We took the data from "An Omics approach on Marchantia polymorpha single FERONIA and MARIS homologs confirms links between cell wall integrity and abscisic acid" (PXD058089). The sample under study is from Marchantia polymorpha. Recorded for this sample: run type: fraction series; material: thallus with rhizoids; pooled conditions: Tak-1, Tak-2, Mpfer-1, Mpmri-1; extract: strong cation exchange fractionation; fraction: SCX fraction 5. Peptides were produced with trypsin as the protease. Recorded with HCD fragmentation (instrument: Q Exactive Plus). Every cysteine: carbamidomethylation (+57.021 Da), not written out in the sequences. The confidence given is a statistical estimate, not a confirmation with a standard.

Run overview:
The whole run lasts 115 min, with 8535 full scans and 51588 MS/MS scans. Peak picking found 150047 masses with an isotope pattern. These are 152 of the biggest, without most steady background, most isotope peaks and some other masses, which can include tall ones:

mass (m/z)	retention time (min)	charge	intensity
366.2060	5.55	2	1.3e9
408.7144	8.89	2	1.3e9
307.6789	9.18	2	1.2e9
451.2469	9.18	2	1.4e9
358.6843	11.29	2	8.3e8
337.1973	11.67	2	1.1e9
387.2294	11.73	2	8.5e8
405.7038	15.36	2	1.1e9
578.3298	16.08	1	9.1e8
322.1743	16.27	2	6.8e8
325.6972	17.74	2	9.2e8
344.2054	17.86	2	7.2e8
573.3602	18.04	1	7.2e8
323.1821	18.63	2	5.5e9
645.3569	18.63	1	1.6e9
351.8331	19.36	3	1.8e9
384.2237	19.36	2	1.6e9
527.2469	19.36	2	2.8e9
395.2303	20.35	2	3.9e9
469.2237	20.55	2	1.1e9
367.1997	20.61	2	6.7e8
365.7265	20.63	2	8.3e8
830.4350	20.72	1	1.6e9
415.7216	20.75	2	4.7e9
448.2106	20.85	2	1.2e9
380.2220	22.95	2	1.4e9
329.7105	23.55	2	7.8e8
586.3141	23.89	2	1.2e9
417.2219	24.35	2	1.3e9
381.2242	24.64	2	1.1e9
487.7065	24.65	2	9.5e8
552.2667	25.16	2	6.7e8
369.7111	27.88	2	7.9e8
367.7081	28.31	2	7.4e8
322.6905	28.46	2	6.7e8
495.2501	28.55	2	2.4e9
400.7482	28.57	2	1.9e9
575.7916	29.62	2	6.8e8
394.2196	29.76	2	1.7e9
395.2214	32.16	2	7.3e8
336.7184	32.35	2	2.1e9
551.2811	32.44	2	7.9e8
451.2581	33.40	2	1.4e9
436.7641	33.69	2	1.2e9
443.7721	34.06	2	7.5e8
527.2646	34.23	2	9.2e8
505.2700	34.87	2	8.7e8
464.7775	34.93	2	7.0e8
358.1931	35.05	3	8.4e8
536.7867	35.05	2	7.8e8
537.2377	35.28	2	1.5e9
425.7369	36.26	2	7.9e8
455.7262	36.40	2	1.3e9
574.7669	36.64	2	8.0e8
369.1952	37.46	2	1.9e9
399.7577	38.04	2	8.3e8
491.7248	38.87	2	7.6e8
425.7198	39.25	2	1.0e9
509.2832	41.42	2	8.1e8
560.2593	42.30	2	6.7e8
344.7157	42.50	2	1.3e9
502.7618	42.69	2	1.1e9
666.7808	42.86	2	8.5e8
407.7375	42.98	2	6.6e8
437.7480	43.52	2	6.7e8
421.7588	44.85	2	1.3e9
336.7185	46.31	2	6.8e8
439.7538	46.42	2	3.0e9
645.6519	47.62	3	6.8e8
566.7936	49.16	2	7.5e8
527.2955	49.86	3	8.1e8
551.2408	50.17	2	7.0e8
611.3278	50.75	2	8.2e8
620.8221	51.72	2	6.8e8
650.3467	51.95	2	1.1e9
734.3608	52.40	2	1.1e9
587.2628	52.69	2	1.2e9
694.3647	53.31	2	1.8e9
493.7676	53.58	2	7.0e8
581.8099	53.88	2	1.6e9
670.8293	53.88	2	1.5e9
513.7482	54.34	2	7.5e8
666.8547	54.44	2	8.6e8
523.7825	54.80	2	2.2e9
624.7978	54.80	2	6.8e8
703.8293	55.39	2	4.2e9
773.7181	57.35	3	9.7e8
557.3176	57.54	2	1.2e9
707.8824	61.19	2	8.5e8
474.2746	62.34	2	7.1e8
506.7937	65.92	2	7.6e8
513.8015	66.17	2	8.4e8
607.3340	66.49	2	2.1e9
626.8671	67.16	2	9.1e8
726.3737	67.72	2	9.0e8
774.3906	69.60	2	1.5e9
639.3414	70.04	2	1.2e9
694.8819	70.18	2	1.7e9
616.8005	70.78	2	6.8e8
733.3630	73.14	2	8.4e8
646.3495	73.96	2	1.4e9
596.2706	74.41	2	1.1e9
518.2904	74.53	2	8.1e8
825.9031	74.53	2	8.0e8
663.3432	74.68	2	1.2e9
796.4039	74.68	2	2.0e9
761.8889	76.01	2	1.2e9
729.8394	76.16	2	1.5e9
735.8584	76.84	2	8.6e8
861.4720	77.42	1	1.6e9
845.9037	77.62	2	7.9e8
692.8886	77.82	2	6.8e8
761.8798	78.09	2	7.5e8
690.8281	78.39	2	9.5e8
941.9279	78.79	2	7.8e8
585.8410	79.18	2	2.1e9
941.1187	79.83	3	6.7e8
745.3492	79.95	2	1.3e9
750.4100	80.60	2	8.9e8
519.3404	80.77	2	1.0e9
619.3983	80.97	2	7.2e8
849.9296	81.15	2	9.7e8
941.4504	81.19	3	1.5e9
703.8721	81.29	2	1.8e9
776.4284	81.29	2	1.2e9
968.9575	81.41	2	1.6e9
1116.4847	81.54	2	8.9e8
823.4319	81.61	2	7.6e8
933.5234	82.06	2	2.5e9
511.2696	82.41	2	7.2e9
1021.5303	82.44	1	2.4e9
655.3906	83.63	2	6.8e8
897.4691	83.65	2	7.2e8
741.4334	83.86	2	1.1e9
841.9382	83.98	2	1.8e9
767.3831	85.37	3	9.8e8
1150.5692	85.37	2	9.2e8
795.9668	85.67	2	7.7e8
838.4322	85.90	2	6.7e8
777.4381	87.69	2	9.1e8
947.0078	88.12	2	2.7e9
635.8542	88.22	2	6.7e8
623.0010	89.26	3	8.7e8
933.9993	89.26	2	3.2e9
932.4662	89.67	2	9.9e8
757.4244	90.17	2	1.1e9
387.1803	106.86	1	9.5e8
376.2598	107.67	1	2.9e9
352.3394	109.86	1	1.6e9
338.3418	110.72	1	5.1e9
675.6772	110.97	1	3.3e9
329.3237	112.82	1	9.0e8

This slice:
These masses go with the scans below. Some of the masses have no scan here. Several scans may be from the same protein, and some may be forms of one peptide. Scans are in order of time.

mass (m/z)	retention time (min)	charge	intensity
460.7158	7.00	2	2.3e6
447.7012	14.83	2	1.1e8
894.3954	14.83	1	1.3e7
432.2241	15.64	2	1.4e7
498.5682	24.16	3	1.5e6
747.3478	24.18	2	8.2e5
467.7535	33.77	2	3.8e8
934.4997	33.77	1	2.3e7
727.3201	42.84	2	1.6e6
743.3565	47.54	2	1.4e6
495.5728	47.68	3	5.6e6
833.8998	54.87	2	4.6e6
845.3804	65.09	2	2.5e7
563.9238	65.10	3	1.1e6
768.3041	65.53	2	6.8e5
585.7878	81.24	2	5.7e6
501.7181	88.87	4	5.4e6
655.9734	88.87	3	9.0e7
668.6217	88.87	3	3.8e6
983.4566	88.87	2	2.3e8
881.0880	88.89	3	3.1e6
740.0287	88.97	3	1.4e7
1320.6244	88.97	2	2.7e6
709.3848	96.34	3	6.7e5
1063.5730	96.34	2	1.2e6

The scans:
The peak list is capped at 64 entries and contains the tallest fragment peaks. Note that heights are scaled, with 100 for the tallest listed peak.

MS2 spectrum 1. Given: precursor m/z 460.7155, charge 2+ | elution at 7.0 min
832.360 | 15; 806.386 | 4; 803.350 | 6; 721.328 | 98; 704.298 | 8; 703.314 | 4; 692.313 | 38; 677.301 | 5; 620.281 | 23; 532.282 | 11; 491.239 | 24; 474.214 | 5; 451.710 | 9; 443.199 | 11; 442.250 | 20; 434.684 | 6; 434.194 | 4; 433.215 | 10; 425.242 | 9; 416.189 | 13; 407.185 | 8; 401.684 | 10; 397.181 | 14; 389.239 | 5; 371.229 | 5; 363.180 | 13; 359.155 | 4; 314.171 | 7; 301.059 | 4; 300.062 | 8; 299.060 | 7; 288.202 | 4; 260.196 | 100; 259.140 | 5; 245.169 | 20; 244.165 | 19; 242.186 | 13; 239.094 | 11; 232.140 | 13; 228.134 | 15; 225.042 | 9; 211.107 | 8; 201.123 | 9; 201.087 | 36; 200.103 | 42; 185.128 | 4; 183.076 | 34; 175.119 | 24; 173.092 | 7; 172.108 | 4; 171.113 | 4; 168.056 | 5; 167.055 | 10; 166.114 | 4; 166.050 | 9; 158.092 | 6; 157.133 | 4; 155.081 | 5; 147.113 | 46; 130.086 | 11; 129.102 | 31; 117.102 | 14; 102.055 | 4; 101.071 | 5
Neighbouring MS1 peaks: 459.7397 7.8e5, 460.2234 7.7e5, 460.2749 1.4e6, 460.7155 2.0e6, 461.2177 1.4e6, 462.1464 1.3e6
Labelled peaks: y1 (175.119), y2 (232.140), y3 (363.180), y4 (491.239), y5 (620.281), y6 (721.328), b2 (200.103), y1-NH3 (158.092), y4-NH3 (474.214), y6-H2O (703.314), y6-NH3 (704.298), y7-NH3 (832.360), y7-H2O(2+) (416.189), b2-NH3 (183.076), a2 (172.108), p-H2O(2+) (451.710), int QTE (359.155), Q immonium (101.071), E immonium (102.055)
Candidates, best first:
  AQTEQMGR (high, 99%)

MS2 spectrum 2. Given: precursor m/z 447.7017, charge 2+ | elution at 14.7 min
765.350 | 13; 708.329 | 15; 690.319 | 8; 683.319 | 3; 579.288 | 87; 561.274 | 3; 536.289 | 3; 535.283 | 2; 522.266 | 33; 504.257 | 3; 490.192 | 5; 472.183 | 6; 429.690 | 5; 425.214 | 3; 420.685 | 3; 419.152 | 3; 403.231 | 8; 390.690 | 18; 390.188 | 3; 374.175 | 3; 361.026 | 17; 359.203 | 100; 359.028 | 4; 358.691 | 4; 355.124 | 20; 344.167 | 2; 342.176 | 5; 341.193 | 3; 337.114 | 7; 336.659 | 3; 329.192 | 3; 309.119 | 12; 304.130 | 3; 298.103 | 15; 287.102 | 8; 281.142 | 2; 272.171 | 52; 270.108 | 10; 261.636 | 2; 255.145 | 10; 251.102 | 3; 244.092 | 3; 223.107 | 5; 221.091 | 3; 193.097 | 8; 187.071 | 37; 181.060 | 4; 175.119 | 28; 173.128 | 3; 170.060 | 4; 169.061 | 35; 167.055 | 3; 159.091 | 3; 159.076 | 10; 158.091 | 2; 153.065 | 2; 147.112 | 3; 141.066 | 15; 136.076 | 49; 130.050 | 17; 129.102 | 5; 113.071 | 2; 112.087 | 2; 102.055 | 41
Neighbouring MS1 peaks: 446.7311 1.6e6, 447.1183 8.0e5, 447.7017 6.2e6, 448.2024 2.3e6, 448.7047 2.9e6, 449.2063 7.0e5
Labelled peaks: y1 (175.119), y2 (272.171), y3 (359.203), y4 (522.266), y4(2+) (261.636), y5 (579.288), y6 (708.329), y7 (765.350), b2 (187.071), y1-NH3 (158.091), y2-NH3 (255.145), y3-H2O (341.193), y3-NH3 (342.176), y4-H2O (504.257), y5-H2O (561.274), y5-H2O(2+) (281.142), y6-H2O (690.319), y7-H2O(2+) (374.175), b2-H2O (169.061), b3-H2O (298.103), b4-H2O (355.124), a1 (102.055), a2 (159.076), int GY-CO (193.097), int GY (221.091), int YS-CO (223.107), int GEG (244.092), int YS (251.102), R-NH3 immonium (112.087), Y immonium (136.076)
Candidates, best first:
  EGEGYSPR (high, 99%)

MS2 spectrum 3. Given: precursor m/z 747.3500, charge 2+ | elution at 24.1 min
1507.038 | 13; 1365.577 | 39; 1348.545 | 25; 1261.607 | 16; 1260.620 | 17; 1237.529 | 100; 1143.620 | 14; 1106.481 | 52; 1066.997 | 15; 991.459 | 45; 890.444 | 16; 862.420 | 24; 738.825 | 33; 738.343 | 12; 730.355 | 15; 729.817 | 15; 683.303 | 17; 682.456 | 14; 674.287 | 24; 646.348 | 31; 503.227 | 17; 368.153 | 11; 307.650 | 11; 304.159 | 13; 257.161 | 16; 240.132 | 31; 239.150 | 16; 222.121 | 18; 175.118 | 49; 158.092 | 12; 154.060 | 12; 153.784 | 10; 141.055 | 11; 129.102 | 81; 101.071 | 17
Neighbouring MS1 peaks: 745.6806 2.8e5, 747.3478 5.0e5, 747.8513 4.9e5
Labelled peaks: y1 (175.118), y2 (304.159), y5 (646.348), y7 (862.420), y8 (991.459), y9 (1106.481), y10 (1237.529), y11 (1365.577), y11(2+) (683.303), b2 (257.161), b4 (503.227), y1-NH3 (158.092), y11-NH3 (1348.545), y11-H2O(2+) (674.287), b2-H2O (239.150), b2-NH3 (240.132), p-H2O(2+) (738.343), p-NH3(2+) (738.825), Q immonium (101.071)
Candidates, best first:
  KQMDETDQTIER (high, 99%)

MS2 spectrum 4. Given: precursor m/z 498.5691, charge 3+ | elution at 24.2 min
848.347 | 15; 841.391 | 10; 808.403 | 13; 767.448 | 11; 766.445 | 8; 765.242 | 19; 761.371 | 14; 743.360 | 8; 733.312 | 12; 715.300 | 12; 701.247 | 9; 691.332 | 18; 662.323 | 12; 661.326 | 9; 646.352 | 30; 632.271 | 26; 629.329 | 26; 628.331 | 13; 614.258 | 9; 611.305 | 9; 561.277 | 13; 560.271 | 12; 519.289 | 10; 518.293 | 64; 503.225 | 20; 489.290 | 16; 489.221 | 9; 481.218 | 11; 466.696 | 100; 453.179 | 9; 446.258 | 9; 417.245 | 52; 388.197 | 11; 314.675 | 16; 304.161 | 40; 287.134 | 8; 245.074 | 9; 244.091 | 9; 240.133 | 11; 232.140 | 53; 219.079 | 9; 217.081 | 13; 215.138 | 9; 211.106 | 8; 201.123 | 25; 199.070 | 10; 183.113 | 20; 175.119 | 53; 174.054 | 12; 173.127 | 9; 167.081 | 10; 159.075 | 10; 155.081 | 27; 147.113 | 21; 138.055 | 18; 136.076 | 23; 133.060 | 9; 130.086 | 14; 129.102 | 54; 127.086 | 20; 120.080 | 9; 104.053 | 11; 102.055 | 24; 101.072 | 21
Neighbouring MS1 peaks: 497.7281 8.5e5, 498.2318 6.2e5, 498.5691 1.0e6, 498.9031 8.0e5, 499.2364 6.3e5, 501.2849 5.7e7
Same neutral mass as scan 3, at another charge and at about the same time. Shared peaks include that scan's b4, y1, y2 and y5.
Labelled peaks: y1 (175.119), y2 (304.161), y3 (417.245), y4 (518.293), y5 (646.352), y6 (761.371), b3 (388.197), b4 (503.225), b5 (632.271), b6 (733.312), b7 (848.347), y2-NH3 (287.134), y5-NH3 (629.329), y5-H2O(2+) (314.675), y6-H2O (743.360), b2-NH3 (240.133), b2-H2O(2+) (120.080), b5-H2O (614.258), b6-H2O (715.300), Q immonium (101.072), E immonium (102.055), M immonium (104.053)
Candidates, best first:
  KQMDETDQTIER (high, 99%)

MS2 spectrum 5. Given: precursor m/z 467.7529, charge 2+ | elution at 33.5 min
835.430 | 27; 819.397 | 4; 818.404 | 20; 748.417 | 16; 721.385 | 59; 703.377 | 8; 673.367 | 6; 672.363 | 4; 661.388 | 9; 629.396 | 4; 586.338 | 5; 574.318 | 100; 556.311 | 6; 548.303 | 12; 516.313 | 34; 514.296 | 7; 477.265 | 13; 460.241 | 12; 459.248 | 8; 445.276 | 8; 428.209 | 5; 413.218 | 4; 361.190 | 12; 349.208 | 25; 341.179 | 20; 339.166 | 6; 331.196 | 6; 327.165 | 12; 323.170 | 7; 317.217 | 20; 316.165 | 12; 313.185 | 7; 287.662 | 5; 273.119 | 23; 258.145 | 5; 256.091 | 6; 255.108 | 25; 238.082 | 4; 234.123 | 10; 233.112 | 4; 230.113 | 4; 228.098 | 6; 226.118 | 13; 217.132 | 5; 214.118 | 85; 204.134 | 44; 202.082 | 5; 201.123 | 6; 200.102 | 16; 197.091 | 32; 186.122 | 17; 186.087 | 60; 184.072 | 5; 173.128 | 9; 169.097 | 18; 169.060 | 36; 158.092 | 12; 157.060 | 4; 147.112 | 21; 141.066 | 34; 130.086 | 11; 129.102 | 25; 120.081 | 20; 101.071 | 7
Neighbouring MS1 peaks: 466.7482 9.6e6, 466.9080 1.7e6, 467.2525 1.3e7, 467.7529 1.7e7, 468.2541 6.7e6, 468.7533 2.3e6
Labelled peaks: y1 (147.112), y3 (349.208), y4 (477.265), y5 (574.318), y5(2+) (287.662), y6 (721.385), y7 (835.430), b2 (214.118), b3 (361.190), y1-H2O (129.102), y1-NH3 (130.086), y3-H2O (331.196), y4-NH3 (460.241), y5-H2O (556.311), y6-H2O (703.377), y7-NH3 (818.404), b2-NH3 (197.091), a2 (186.122), int PQ (226.118), int QT (230.113), int PQT (327.165), Q immonium (101.071), F immonium (120.081)
Candidates, best first:
  VNFPQTTK (high, 99%)

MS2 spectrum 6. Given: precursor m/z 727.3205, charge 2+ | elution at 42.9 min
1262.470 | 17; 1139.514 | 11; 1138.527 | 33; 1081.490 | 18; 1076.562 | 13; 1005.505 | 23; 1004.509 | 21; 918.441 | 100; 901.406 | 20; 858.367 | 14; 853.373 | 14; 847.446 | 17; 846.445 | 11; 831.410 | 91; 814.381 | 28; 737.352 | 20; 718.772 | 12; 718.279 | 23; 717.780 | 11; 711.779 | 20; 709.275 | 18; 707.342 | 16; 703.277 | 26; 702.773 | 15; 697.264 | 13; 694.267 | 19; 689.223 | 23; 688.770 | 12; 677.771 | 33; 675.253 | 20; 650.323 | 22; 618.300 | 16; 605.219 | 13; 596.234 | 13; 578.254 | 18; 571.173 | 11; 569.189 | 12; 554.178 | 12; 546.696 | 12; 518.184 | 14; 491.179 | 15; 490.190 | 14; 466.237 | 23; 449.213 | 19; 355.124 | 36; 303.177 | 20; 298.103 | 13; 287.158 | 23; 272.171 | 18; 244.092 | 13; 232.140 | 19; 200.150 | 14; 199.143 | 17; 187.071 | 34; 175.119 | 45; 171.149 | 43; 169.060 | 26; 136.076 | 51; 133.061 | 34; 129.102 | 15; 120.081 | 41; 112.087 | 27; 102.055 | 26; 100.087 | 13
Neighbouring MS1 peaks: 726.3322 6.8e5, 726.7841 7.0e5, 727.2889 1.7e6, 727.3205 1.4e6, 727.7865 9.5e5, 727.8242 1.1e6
Against scan 2, the neutral mass is about 559.24 Da heavier. Shared peaks include scan 2's b2. Shifted by that mass: that scan's y2 to 831.410 (y8 here), y3 to 918.441 (y9 here), y5 to 1138.527 (y11 here).
Labelled peaks: y1 (133.061), y6 (578.254), y8 (831.410), y9 (918.441), y11 (1138.527), b2 (187.071), y8-NH3 (814.381), b2-H2O (169.060), b3-H2O (298.103), b4-H2O (355.124), b5-H2O (518.184), b6-H2O (605.219), b8-H2O (858.367), a1 (102.055), int GEG (244.092), R-NH3 immonium (112.087), F immonium (120.081), Y immonium (136.076)
Candidates, best first:
  EGEGYSPRPGGSFN (high, 99%)

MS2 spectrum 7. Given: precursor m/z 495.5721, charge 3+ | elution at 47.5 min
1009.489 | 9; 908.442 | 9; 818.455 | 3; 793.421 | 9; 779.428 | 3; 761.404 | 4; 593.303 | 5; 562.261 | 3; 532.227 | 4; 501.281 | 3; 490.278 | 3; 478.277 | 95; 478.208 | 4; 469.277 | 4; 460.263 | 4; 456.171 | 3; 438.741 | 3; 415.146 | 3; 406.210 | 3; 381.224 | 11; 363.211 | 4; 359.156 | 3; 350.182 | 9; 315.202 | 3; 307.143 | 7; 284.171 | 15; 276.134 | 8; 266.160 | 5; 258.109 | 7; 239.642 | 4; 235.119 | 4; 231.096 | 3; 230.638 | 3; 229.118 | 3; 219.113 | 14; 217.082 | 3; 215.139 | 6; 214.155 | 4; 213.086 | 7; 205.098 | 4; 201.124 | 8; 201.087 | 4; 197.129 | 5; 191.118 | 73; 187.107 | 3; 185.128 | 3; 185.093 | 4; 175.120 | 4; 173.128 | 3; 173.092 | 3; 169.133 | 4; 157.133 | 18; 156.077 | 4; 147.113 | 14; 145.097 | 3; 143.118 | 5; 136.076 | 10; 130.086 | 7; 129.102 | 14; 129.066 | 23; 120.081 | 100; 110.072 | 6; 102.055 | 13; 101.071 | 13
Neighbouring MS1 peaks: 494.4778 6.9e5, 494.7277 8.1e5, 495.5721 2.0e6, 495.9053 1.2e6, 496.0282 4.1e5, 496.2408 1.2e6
Labelled peaks: y1 (147.113), y2 (284.171), y3 (381.224), y3(2+) (191.118), y4 (478.277), y4(2+) (239.642), y5 (593.303), y7 (793.421), y8 (908.442), y9 (1009.489), b2 (219.113), b3 (276.134), y1-H2O (129.102), y1-NH3 (130.086), y2-H2O (266.160), y3-H2O (363.211), y4-H2O (460.263), int GA-CO (101.071), int GA (129.066), int AE-CO (173.092), int SL-CO (173.128), int DP-CO (185.093), int AE (201.087), int SL (201.124), int FG (205.098), int DP (213.086), int TD (217.082), int LD (229.118), int ET (231.096), int PH (235.119), int GAE (258.109), int GAET (359.156), E immonium (102.055), H immonium (110.072), F immonium (120.081)
Candidates, best first:
  AFGAETDSLDPPHK (high, 99%)

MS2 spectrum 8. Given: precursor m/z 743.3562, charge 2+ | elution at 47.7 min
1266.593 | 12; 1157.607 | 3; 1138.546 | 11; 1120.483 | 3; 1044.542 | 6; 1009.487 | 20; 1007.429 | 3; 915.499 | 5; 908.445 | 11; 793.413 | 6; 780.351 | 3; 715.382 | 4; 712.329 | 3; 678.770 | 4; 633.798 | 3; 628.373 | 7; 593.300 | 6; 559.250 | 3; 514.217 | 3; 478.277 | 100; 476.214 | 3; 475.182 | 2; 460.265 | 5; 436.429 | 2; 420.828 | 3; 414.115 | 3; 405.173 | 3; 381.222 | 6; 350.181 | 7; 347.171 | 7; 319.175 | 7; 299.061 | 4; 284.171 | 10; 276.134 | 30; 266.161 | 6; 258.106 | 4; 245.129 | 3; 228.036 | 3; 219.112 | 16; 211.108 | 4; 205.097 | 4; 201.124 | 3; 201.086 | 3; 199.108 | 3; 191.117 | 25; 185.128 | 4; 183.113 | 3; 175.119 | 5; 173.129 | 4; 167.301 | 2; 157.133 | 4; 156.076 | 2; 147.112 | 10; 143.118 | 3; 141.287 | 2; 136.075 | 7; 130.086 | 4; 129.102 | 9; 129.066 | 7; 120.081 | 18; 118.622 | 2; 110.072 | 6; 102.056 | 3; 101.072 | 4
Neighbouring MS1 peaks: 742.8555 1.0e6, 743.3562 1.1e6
Labelled peaks: y1 (147.112), y2 (284.171), y3 (381.222), y4 (478.277), y5 (593.300), y7 (793.413), y8 (908.445), y9 (1009.487), y12 (1266.593), y12(2+) (633.798), b2 (219.112), b3 (276.134), b4 (347.171), b5 (476.214), b10 (1007.429), y1-H2O (129.102), y1-NH3 (130.086), y2-H2O (266.161), y4-H2O (460.265), b6-H2O (559.250), a2 (191.117), a4 (319.175), int GA-CO (101.072), int GA (129.066), int SL-CO (173.129), int SL-H2O (183.113), int AE (201.086), int SL (201.124), int FG (205.097), int GAE (258.106), int FGAE (405.173), E immonium (102.056), H immonium (110.072), F immonium (120.081)
Candidates, best first:
  AFGAETDSLDPPHK as its M+1 isotope (high, 99%)

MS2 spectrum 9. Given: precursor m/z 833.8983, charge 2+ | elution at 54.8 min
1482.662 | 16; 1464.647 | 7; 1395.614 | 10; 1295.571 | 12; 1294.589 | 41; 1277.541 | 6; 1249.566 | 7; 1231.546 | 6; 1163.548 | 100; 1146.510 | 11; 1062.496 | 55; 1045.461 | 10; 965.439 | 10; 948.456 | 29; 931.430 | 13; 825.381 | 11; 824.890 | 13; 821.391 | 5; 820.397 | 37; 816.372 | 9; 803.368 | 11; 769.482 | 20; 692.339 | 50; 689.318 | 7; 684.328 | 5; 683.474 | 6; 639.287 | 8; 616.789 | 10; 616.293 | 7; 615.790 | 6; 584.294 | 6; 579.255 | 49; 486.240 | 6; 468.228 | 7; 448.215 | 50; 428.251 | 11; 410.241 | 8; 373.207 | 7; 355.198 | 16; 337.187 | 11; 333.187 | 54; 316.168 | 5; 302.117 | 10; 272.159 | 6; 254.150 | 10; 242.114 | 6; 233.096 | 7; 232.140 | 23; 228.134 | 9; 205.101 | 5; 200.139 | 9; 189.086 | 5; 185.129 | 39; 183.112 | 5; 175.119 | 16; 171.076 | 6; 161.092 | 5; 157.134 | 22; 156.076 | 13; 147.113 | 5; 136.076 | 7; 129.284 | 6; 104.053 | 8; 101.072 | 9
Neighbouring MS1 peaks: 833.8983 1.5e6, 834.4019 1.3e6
Labelled peaks: y1 (175.119), y2 (232.140), y3 (333.187), y4 (448.215), y5 (579.255), y6 (692.339), y7 (820.397), y8 (948.456), y9 (1062.496), y10 (1163.548), y11 (1294.589), y13 (1482.662), b2 (185.129), b3 (272.159), b4 (373.207), y7-NH3 (803.368), y8-NH3 (931.430), y10-NH3 (1146.510), y11-NH3(2+) (639.287), y12-H2O(2+) (689.318), y13-H2O (1464.647), b3-H2O (254.150), b4-H2O (355.198), b5-H2O (486.240), a2 (157.134), p-H2O(2+) (824.890), p-NH3(2+) (825.381), int ST-CO (161.092), int ST-H2O (171.076), int ST (189.086), int TM-CO (205.101), int TM (233.096), Q immonium (101.072), M immonium (104.053)
Candidates, best first:
  LASTMTNQQLMDTGR (high, 99%)

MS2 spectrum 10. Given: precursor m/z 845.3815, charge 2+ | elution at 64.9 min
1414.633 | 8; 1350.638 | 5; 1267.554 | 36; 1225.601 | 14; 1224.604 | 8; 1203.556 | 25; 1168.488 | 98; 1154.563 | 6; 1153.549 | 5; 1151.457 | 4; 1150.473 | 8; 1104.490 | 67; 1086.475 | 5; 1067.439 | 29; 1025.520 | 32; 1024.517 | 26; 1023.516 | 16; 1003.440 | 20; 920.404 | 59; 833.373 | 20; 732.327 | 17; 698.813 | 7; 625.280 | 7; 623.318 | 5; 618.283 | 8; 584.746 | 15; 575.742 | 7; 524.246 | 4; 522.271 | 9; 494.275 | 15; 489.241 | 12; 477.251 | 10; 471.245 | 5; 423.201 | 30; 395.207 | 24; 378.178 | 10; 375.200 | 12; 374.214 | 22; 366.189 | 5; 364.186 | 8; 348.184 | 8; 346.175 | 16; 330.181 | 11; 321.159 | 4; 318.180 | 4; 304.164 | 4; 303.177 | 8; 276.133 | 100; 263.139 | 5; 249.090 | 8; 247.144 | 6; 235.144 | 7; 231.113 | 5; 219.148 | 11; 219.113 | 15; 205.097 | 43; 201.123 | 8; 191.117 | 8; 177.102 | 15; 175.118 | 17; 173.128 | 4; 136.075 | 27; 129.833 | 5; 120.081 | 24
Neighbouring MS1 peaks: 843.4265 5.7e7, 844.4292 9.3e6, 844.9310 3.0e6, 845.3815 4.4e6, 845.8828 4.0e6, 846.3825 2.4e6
Labelled peaks: y1 (175.118), y2 (303.177), y3 (374.214), y4 (489.241), y5 (618.283), y6 (732.327), y7 (833.373), y8 (920.404), y9 (1067.439), y10 (1168.488), y10(2+) (584.746), y11 (1267.554), y12 (1414.633), b2 (205.097), b3 (276.133), b4 (423.201), b5 (522.271), b6 (623.318), y9-CH4SO (1003.440), y10-CH4SO (1104.490), y10-H2O (1150.473), y10-NH3 (1151.457), y10-H2O(2+) (575.742), y11-CH4SO (1203.556), y11-H2O(2+) (625.280), y12-H2O(2+) (698.813), a2 (177.102), a4 (395.207), a5 (494.275), int VT-CO (173.128), int FA-CO (191.117), int VT (201.123), int FA (219.113), int FV-CO (219.148), int FV (247.144), int TM(ox) (249.090), int AFV (318.180), F immonium (120.081)
Candidates, best first:
  GFAFVTM(ox)STNEDAQR (high, 99%)

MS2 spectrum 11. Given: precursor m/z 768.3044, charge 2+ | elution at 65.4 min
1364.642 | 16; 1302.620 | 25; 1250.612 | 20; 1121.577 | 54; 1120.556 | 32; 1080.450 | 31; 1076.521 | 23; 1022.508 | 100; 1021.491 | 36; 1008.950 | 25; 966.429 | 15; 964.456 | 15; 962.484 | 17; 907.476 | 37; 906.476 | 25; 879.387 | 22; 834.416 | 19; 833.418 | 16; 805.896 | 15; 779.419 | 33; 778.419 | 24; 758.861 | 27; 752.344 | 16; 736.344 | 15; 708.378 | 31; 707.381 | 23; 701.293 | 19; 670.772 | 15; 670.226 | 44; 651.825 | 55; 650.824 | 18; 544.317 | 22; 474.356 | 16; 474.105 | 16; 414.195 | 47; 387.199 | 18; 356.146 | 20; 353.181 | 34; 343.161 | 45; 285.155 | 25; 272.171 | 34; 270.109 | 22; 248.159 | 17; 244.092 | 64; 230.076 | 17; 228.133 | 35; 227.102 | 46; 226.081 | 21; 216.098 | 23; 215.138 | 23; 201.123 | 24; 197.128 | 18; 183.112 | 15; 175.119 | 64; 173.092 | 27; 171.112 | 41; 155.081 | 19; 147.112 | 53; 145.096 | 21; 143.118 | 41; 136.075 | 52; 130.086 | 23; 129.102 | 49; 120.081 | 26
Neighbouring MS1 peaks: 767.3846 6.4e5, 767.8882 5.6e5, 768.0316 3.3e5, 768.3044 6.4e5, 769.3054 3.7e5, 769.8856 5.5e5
Labelled peaks: none
Candidates, best first: unassigned

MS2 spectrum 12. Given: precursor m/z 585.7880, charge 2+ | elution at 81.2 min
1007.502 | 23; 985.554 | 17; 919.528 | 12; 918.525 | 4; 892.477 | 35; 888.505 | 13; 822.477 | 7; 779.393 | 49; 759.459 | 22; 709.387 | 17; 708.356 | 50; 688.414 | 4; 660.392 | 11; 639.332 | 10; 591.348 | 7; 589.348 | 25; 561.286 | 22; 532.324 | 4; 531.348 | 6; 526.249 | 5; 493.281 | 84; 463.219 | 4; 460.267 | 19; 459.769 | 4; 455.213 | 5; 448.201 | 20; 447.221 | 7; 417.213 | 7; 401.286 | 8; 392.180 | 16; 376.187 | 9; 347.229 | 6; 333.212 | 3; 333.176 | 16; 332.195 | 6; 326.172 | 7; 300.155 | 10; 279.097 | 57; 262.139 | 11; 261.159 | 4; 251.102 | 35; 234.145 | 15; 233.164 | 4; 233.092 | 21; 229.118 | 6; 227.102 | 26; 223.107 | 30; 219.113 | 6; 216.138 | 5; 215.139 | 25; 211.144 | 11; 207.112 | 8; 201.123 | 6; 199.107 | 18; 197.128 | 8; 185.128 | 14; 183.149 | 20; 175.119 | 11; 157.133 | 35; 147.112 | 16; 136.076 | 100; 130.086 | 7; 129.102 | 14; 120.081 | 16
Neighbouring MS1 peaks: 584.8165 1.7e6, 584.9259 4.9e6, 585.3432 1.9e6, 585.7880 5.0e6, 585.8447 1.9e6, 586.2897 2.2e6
Labelled peaks: y1 (147.112), y2 (262.139), y3 (333.176), y4 (448.201), y5 (561.286), y6 (708.356), y7 (779.393), y8 (892.477), y9 (1007.502), b2 (279.097), b3 (392.180), b4 (463.219), y1-H2O (129.102), y1-NH3 (130.086), a2 (251.102), int LA-CO (157.133), int LA (185.128), int DL-CO (201.123), int AF (219.113), int DL (229.118), int FL-CO (233.164), int FL (261.159), int DLA (300.155), int LAF (332.195), int FLD (376.187), int DLAF (447.221), F immonium (120.081), Y immonium (136.076)
Candidates, best first:
  YDLAFLDADK (high, 99%)

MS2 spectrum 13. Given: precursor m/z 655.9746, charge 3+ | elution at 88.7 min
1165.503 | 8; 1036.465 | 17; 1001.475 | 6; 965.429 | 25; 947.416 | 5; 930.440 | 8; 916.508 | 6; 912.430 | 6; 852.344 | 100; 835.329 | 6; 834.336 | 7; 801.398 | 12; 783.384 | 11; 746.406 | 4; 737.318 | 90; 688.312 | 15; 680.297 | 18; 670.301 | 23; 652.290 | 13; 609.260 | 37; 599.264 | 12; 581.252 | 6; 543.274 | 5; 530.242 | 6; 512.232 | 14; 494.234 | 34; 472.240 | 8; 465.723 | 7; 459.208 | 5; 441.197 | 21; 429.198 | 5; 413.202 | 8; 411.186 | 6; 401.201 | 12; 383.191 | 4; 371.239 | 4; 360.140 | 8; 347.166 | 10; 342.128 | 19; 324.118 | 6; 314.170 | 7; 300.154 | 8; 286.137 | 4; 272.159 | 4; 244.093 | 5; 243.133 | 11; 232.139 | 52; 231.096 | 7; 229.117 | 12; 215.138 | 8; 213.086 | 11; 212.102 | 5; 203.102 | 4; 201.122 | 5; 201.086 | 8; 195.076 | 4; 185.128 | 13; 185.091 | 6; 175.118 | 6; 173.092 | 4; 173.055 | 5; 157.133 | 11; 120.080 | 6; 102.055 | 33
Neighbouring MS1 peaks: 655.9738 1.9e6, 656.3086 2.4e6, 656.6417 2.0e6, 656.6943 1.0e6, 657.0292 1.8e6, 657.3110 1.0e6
Labelled peaks: y1 (175.118), y2 (232.139), y3 (347.166), y4 (494.234), y5 (609.260), y6 (680.297), y7 (737.318), y8 (852.344), y9 (965.429), y10 (1036.465), y11 (1165.503), b2 (231.096), b3 (360.140), b4 (459.208), b5 (530.242), b7 (688.312), b8 (801.398), b9 (930.440), b10 (1001.475), y8-H2O (834.336), y9-H2O (947.416), b2-H2O (213.086), b3-H2O (342.128), b4-H2O (441.197), b5-H2O (512.232), b6-H2O (599.264), b7-H2O (670.301), b8-H2O (783.384), b9-H2O (912.430), a1 (102.055), a2 (203.102), int AI-CO (157.133), int DG (173.055), int EA-CO (173.092), int AI (185.128), int EA (201.086), int EV-CO (201.122), int IE-CO (215.138), int EV (229.117), int IE (243.133), int DGA (244.093), int SAI (272.159), int LDG (286.137), int EVA (300.154), int AIE (314.170), int TEVA (401.201), int EALD (429.198), F immonium (120.080)
Candidates, best first:
  ETEVASAIEALDGADFDGR (high, 99%)

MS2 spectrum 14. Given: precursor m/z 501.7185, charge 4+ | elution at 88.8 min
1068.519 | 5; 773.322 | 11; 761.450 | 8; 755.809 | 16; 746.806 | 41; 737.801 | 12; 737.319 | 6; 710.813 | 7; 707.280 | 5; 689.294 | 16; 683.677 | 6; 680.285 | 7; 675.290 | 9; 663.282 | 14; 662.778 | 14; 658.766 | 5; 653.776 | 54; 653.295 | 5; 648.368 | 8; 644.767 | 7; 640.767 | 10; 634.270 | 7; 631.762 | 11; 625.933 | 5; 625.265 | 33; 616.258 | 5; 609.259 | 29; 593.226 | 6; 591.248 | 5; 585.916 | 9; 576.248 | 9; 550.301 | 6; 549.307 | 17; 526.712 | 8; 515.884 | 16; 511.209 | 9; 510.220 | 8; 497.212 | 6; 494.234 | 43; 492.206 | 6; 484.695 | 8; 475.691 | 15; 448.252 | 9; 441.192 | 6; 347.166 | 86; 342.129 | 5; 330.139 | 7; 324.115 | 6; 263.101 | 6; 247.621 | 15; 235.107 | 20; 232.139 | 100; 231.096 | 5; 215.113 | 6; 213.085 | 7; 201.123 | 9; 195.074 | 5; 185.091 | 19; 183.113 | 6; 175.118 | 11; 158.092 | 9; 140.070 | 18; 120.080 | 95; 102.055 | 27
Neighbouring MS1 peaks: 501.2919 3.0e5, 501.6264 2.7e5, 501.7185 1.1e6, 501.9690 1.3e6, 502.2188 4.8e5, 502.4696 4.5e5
Compared with scan 13, this peptide measures about 37.94 Da heavier. Shared peaks include scan 13's b2, y1, y2, y3, y4, y5 and y7.
Labelled peaks: y1 (175.118), y2 (232.139), y3 (347.166), y4 (494.234), y4(2+) (247.621), y5 (609.259), y7 (737.319), y12(2+) (658.766), y14(2+) (737.801), y15(2+) (773.322), b2 (231.096), y1-NH3 (158.092), y2-NH3 (215.113), y3-NH3 (330.139), y5-H2O (591.248), y10-NH3(2+) (510.220), y11-H2O(2+) (593.226), b2-H2O (213.085), b3-H2O (342.129), b4-H2O (441.192), a1 (102.055), p-H2O(4+) (497.212), int DF-CO (235.107), int DF (263.101), F immonium (120.080)
Candidates, best first:
  ETEVASAIEALDGADFDGR and a calcium ion in place of two protons (+37.947 Da), position not fixed by the fragments (fairly high, 90%)

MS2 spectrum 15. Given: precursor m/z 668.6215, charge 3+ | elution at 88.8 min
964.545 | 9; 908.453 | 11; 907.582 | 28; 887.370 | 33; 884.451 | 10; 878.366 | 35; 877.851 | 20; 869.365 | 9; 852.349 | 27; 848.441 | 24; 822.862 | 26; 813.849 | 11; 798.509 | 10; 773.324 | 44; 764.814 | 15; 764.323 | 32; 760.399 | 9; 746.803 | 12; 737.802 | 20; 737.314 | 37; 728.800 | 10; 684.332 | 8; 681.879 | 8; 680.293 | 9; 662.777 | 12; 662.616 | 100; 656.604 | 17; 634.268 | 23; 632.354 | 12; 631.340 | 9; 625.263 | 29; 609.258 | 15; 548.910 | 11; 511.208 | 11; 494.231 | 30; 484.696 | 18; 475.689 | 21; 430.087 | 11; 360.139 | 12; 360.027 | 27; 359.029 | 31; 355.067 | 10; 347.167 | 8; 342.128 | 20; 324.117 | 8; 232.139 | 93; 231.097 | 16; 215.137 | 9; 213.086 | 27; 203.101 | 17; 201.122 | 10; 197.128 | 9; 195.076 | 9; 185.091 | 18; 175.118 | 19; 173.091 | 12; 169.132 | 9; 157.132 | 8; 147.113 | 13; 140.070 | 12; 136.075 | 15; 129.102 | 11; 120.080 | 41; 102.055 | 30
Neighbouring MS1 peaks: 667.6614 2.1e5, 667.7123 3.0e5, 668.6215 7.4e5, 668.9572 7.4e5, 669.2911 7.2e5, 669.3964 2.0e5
The same neutral mass as scan 14, at another charge and at about the same time. Shared peaks include that scan's y1, y2, y3, y4, y5, y7, y14(2+) and y15(2+).
Labelled peaks: y1 (175.118), y2 (232.139), y3 (347.167), y4 (494.231), y5 (609.258), y6 (680.293), y7 (737.314), y8 (852.349), y14(2+) (737.802), y15(2+) (773.324), y16(2+) (822.862), y16(3+) (548.910), y17(2+) (887.370), b2 (231.097), b3 (360.139), y14-H2O(2+) (728.800), y15-H2O(2+) (764.323), y15-NH3(2+) (764.814), y16-H2O(2+) (813.849), y17-H2O(2+) (878.366), b2-H2O (213.086), b3-H2O (342.128), a1 (102.055), a2 (203.101), p-H2O(3+) (662.616), F immonium (120.080)
Candidates, best first:
  ETEVASAIEALDGADFDGR with a calcium ion in place of two protons (+37.947 Da); the site is not settled (fairly high, 90%)

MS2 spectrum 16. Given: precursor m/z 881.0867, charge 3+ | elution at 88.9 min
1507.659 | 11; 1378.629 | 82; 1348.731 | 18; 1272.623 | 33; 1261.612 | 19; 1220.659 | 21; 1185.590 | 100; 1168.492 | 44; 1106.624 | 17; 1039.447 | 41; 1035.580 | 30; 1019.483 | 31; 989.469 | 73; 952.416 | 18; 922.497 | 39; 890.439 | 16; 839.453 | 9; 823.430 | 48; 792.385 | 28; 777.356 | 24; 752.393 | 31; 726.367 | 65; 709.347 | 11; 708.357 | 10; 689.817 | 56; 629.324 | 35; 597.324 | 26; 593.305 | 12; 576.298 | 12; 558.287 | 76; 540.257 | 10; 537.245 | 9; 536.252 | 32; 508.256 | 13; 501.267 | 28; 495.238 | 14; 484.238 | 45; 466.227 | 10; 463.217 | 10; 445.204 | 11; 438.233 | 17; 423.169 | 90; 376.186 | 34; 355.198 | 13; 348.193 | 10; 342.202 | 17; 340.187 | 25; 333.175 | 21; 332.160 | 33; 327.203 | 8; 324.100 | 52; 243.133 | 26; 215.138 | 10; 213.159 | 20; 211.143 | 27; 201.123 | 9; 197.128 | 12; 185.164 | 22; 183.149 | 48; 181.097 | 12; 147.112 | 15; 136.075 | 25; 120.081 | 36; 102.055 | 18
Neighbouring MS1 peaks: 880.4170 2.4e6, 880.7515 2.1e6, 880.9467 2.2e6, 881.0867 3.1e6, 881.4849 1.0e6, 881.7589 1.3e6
Labelled peaks: y1 (147.112), y3 (333.175), y5 (501.267), y6 (558.287), y7 (629.324), y8 (792.385), y9 (952.416), y10 (1039.447), y11 (1168.492), y13 (1378.629), y13(2+) (689.817), y14 (1507.659), b2 (324.100), b3 (423.169), b4 (536.252), b7 (777.356), b8 (890.439), b9 (1019.483), b11 (1261.612), y5-NH3 (484.238), a4 (508.256), int IP-CO (183.149), int VI-CO (185.164), int IP (211.143), int VI (213.159), int LE-CO (215.138), int LE (243.133), int LEP (340.187), int IPSG (355.198), int PSGLEL (597.324), E immonium (102.055), Y immonium (136.075)
Candidates, best first:
  YCVIPSGLELEPIESCYAGPAGEK as its M+2 isotope (high, 99%)

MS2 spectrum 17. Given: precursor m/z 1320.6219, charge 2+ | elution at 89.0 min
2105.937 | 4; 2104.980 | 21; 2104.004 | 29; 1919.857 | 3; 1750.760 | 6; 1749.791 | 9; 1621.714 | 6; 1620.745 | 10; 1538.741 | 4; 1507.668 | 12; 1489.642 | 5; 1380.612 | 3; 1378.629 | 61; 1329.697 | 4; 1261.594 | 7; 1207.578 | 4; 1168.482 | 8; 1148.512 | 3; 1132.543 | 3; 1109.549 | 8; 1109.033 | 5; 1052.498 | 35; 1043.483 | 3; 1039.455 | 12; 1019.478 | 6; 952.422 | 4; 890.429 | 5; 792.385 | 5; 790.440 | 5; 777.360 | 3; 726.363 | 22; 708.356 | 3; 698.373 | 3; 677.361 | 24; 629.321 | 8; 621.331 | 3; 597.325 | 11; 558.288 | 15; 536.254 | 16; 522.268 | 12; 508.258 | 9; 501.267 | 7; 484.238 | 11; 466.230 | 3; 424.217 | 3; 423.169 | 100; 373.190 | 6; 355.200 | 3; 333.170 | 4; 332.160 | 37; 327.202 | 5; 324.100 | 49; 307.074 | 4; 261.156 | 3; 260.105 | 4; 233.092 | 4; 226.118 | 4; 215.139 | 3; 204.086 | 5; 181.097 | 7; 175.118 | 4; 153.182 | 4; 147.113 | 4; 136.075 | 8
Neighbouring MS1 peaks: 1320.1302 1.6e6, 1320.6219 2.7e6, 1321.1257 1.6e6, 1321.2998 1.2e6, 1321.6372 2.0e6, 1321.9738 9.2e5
Labelled peaks: y1 (147.113), y3 (333.170), y5 (501.267), y6 (558.288), y7 (629.321), y8 (792.385), y9 (952.422), y10 (1039.455), y11 (1168.482), y13 (1378.629), y14 (1507.668), y15 (1620.745), y16 (1749.791), y20 (2104.004), y20(2+) (1052.498), y21(2+) (1109.033), b2 (324.100), b3 (423.169), b4 (536.254), b7 (777.360), b8 (890.429), b9 (1019.478), b11 (1261.594), y5-NH3 (484.238), y14-H2O (1489.642), y20-H2O(2+) (1043.483), a4 (508.258), int AGP (226.118), int CV (260.105), int CVI (373.190), int PSGLEL (597.325), Y immonium (136.075)
Candidates, best first:
  YCVIPSGLELEPIESCYAGPAGEK as its M+1 isotope (high, 99%)

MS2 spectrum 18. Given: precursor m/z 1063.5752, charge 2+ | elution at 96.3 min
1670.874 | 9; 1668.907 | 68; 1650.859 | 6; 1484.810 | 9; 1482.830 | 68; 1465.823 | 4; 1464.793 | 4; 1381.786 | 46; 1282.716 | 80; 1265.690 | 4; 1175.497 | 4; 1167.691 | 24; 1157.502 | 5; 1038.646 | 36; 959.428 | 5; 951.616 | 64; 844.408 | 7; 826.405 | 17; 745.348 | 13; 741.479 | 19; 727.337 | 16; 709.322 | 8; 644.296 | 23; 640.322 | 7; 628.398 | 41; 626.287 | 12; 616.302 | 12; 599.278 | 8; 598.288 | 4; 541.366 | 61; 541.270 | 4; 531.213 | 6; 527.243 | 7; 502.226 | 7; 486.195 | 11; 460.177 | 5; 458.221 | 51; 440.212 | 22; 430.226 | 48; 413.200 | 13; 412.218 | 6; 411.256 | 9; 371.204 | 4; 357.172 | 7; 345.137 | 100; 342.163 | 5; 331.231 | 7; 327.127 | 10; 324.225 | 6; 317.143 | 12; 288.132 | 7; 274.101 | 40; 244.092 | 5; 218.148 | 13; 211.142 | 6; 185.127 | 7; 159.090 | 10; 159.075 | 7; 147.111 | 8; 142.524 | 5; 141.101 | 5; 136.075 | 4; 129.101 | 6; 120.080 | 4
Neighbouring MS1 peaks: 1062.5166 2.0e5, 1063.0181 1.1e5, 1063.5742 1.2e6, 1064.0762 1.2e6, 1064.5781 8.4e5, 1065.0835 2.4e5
Labelled peaks: y1 (147.111), y2 (218.148), y3 (331.231), y5 (541.366), y6 (628.398), y7 (741.479), y9 (951.616), y10 (1038.646), y11 (1167.691), y12 (1282.716), y13 (1381.786), y14 (1482.830), y15 (1668.907), b2 (159.075), b3 (274.101), b4 (345.137), b5 (458.221), b6 (644.296), b7 (745.348), b8 (844.408), y1-H2O (129.101), y12-NH3 (1265.690), b4-H2O (327.127), b5-H2O (440.212), b6-H2O (626.287), b7-H2O (727.337), b8-H2O (826.405), b11-H2O (1157.502), a4 (317.143), a5 (430.226), a6 (616.302), int AI (185.127), int PI (211.142), int GDA (244.092), int WT (288.132), int PIL (324.225), int GDAI (357.172), int AIW (371.204), int SPIL (411.256), int WTVD (502.226), W immonium (159.090)
Candidates, best first:
  TGDAIWTVDESPILSPLLAK (high, 99%)

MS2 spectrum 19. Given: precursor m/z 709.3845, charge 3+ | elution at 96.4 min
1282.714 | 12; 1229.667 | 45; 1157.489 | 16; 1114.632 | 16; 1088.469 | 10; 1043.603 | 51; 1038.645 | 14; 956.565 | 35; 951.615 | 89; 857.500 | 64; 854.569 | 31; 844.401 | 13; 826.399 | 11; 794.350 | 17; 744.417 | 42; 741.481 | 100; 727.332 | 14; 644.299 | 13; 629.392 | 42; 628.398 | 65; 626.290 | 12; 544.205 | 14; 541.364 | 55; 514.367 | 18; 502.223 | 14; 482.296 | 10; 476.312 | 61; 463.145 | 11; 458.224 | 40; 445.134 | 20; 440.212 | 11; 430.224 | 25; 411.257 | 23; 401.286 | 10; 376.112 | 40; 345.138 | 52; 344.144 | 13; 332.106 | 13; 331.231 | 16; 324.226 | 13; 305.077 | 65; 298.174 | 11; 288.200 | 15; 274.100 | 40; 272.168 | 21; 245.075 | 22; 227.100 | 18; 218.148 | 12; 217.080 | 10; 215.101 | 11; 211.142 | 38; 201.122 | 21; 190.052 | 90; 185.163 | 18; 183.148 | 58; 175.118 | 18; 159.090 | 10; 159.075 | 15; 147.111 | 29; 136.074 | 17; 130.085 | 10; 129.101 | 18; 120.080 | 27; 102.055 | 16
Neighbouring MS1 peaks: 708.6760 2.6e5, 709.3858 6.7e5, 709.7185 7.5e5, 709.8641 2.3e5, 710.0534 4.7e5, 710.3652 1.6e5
The same neutral mass as scan 18, in a different charge state and at about the same time. Recurring here: that scan's y2, y3, y5, y6, y7, y9, y10 and y12.
Labelled peaks: y1 (147.111), y2 (218.148), y3 (331.231), y5 (541.364), y6 (628.398), y7 (741.481), y8 (854.569), y9 (951.615), y9(2+) (476.312), y10 (1038.645), y12 (1282.714), b2 (159.075), b3 (274.100), b4 (345.138), b5 (458.224), b6 (644.299), y1-H2O (129.101), y1-NH3 (130.085), y2-NH3 (201.122), b5-H2O (440.212), b6-H2O (626.290), b7-H2O (727.332), b8-H2O (826.399), a5 (430.224), int PI-CO (183.148), int PI (211.142), int VD (215.101), int ES (217.080), int DE (245.075), int SPI (298.174), int PIL (324.226), int DES (332.106), int VDE (344.144), int SPIL (411.257), int WTVD (502.223), E immonium (102.055), W immonium (159.090)
Candidates, best first:
  TGDAIWTVDESPILSPLLAK (high, 99%)

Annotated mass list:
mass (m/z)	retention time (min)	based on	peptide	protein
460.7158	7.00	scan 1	AQTEQMGR	MpNPSN1
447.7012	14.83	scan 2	EGEGYSPR	RRM domain-containing protein (A0A176W9H5)
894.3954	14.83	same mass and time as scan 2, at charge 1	EGEGYSPR	RRM domain-containing protein (A0A176W9H5)
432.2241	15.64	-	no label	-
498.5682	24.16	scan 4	KQMDETDQTIER	MpNPSN1
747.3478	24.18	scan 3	KQMDETDQTIER	MpNPSN1
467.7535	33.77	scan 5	VNFPQTTK	RRM domain-containing protein (A0A176W9H5)
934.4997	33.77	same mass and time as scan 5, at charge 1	VNFPQTTK	RRM domain-containing protein (A0A176W9H5)
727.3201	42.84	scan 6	EGEGYSPRPGGSFN	RRM domain-containing protein (A0A176W9H5)
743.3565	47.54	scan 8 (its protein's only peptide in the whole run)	AFGAETDSLDPPHK as its M+1 isotope	Gamma-interferon-inducible lysosomal thiol reductase (A0A176VQE1) (rests on one peptide)
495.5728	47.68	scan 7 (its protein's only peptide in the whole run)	AFGAETDSLDPPHK	Gamma-interferon-inducible lysosomal thiol reductase (A0A176VQE1) (rests on one peptide)
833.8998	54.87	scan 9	LASTMTNQQLMDTGR	MpNPSN1
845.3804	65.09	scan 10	GFAFVTM(ox)STNEDAQR	RRM domain-containing protein (A0A176W9H5)
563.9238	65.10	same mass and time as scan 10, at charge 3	GFAFVTM(ox)STNEDAQR	RRM domain-containing protein (A0A176W9H5)
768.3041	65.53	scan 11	no label	-
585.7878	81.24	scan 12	YDLAFLDADK	Caffeoyl-CoA O-methyltransferase (A0A176WLH5)
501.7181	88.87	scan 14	ETEVASAIEALDGADFDGR plus a calcium ion in place of two protons (+37.947 Da), site not determined	RRM domain-containing protein (A0A176W9H5)
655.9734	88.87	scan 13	ETEVASAIEALDGADFDGR	RRM domain-containing protein (A0A176W9H5)
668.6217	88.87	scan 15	ETEVASAIEALDGADFDGR plus a calcium ion in place of two protons (+37.947 Da), site not determined	RRM domain-containing protein (A0A176W9H5)
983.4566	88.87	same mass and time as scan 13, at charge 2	ETEVASAIEALDGADFDGR	RRM domain-containing protein (A0A176W9H5)
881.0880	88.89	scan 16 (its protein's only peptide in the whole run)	YCVIPSGLELEPIESCYAGPAGEK as its M+2 isotope	Gamma-interferon-inducible lysosomal thiol reductase (A0A176VQE1) (rests on one peptide)
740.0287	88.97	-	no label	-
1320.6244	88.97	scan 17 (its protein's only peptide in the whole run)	YCVIPSGLELEPIESCYAGPAGEK as its M+1 isotope	Gamma-interferon-inducible lysosomal thiol reductase (A0A176VQE1) (rests on one peptide)
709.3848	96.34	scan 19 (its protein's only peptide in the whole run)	TGDAIWTVDESPILSPLLAK	Metal-nicotianamine transporter YSL6 (A0AAF6B8J4) (rests on one peptide)
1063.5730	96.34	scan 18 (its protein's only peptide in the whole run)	TGDAIWTVDESPILSPLLAK	Metal-nicotianamine transporter YSL6 (A0AAF6B8J4) (rests on one peptide)

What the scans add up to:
- Scans 1, 3, 4 and 9: 3 peptides of Novel plant SNARE 1 (MpNPSN1, A0A0H5BKL0). These scans cover residues 130-156 and 177-184 of its 268 residues.
- Scans 2, 5, 6, 10, 13, 14 and 15: 5 peptides of RRM domain-containing protein (AXG93_3102s1600, A0A176W9H5). These scans cover residues 138-152, 169-176, 196-209 and 263-281 of its 302 residues.
- Scans 7, 8, 16 and 17: 2 peptides of Gamma-interferon-inducible lysosomal thiol reductase (AXG93_4139s1100, A0A176VQE1). These scans cover residues 135-158 and 162-175 of its 247 residues.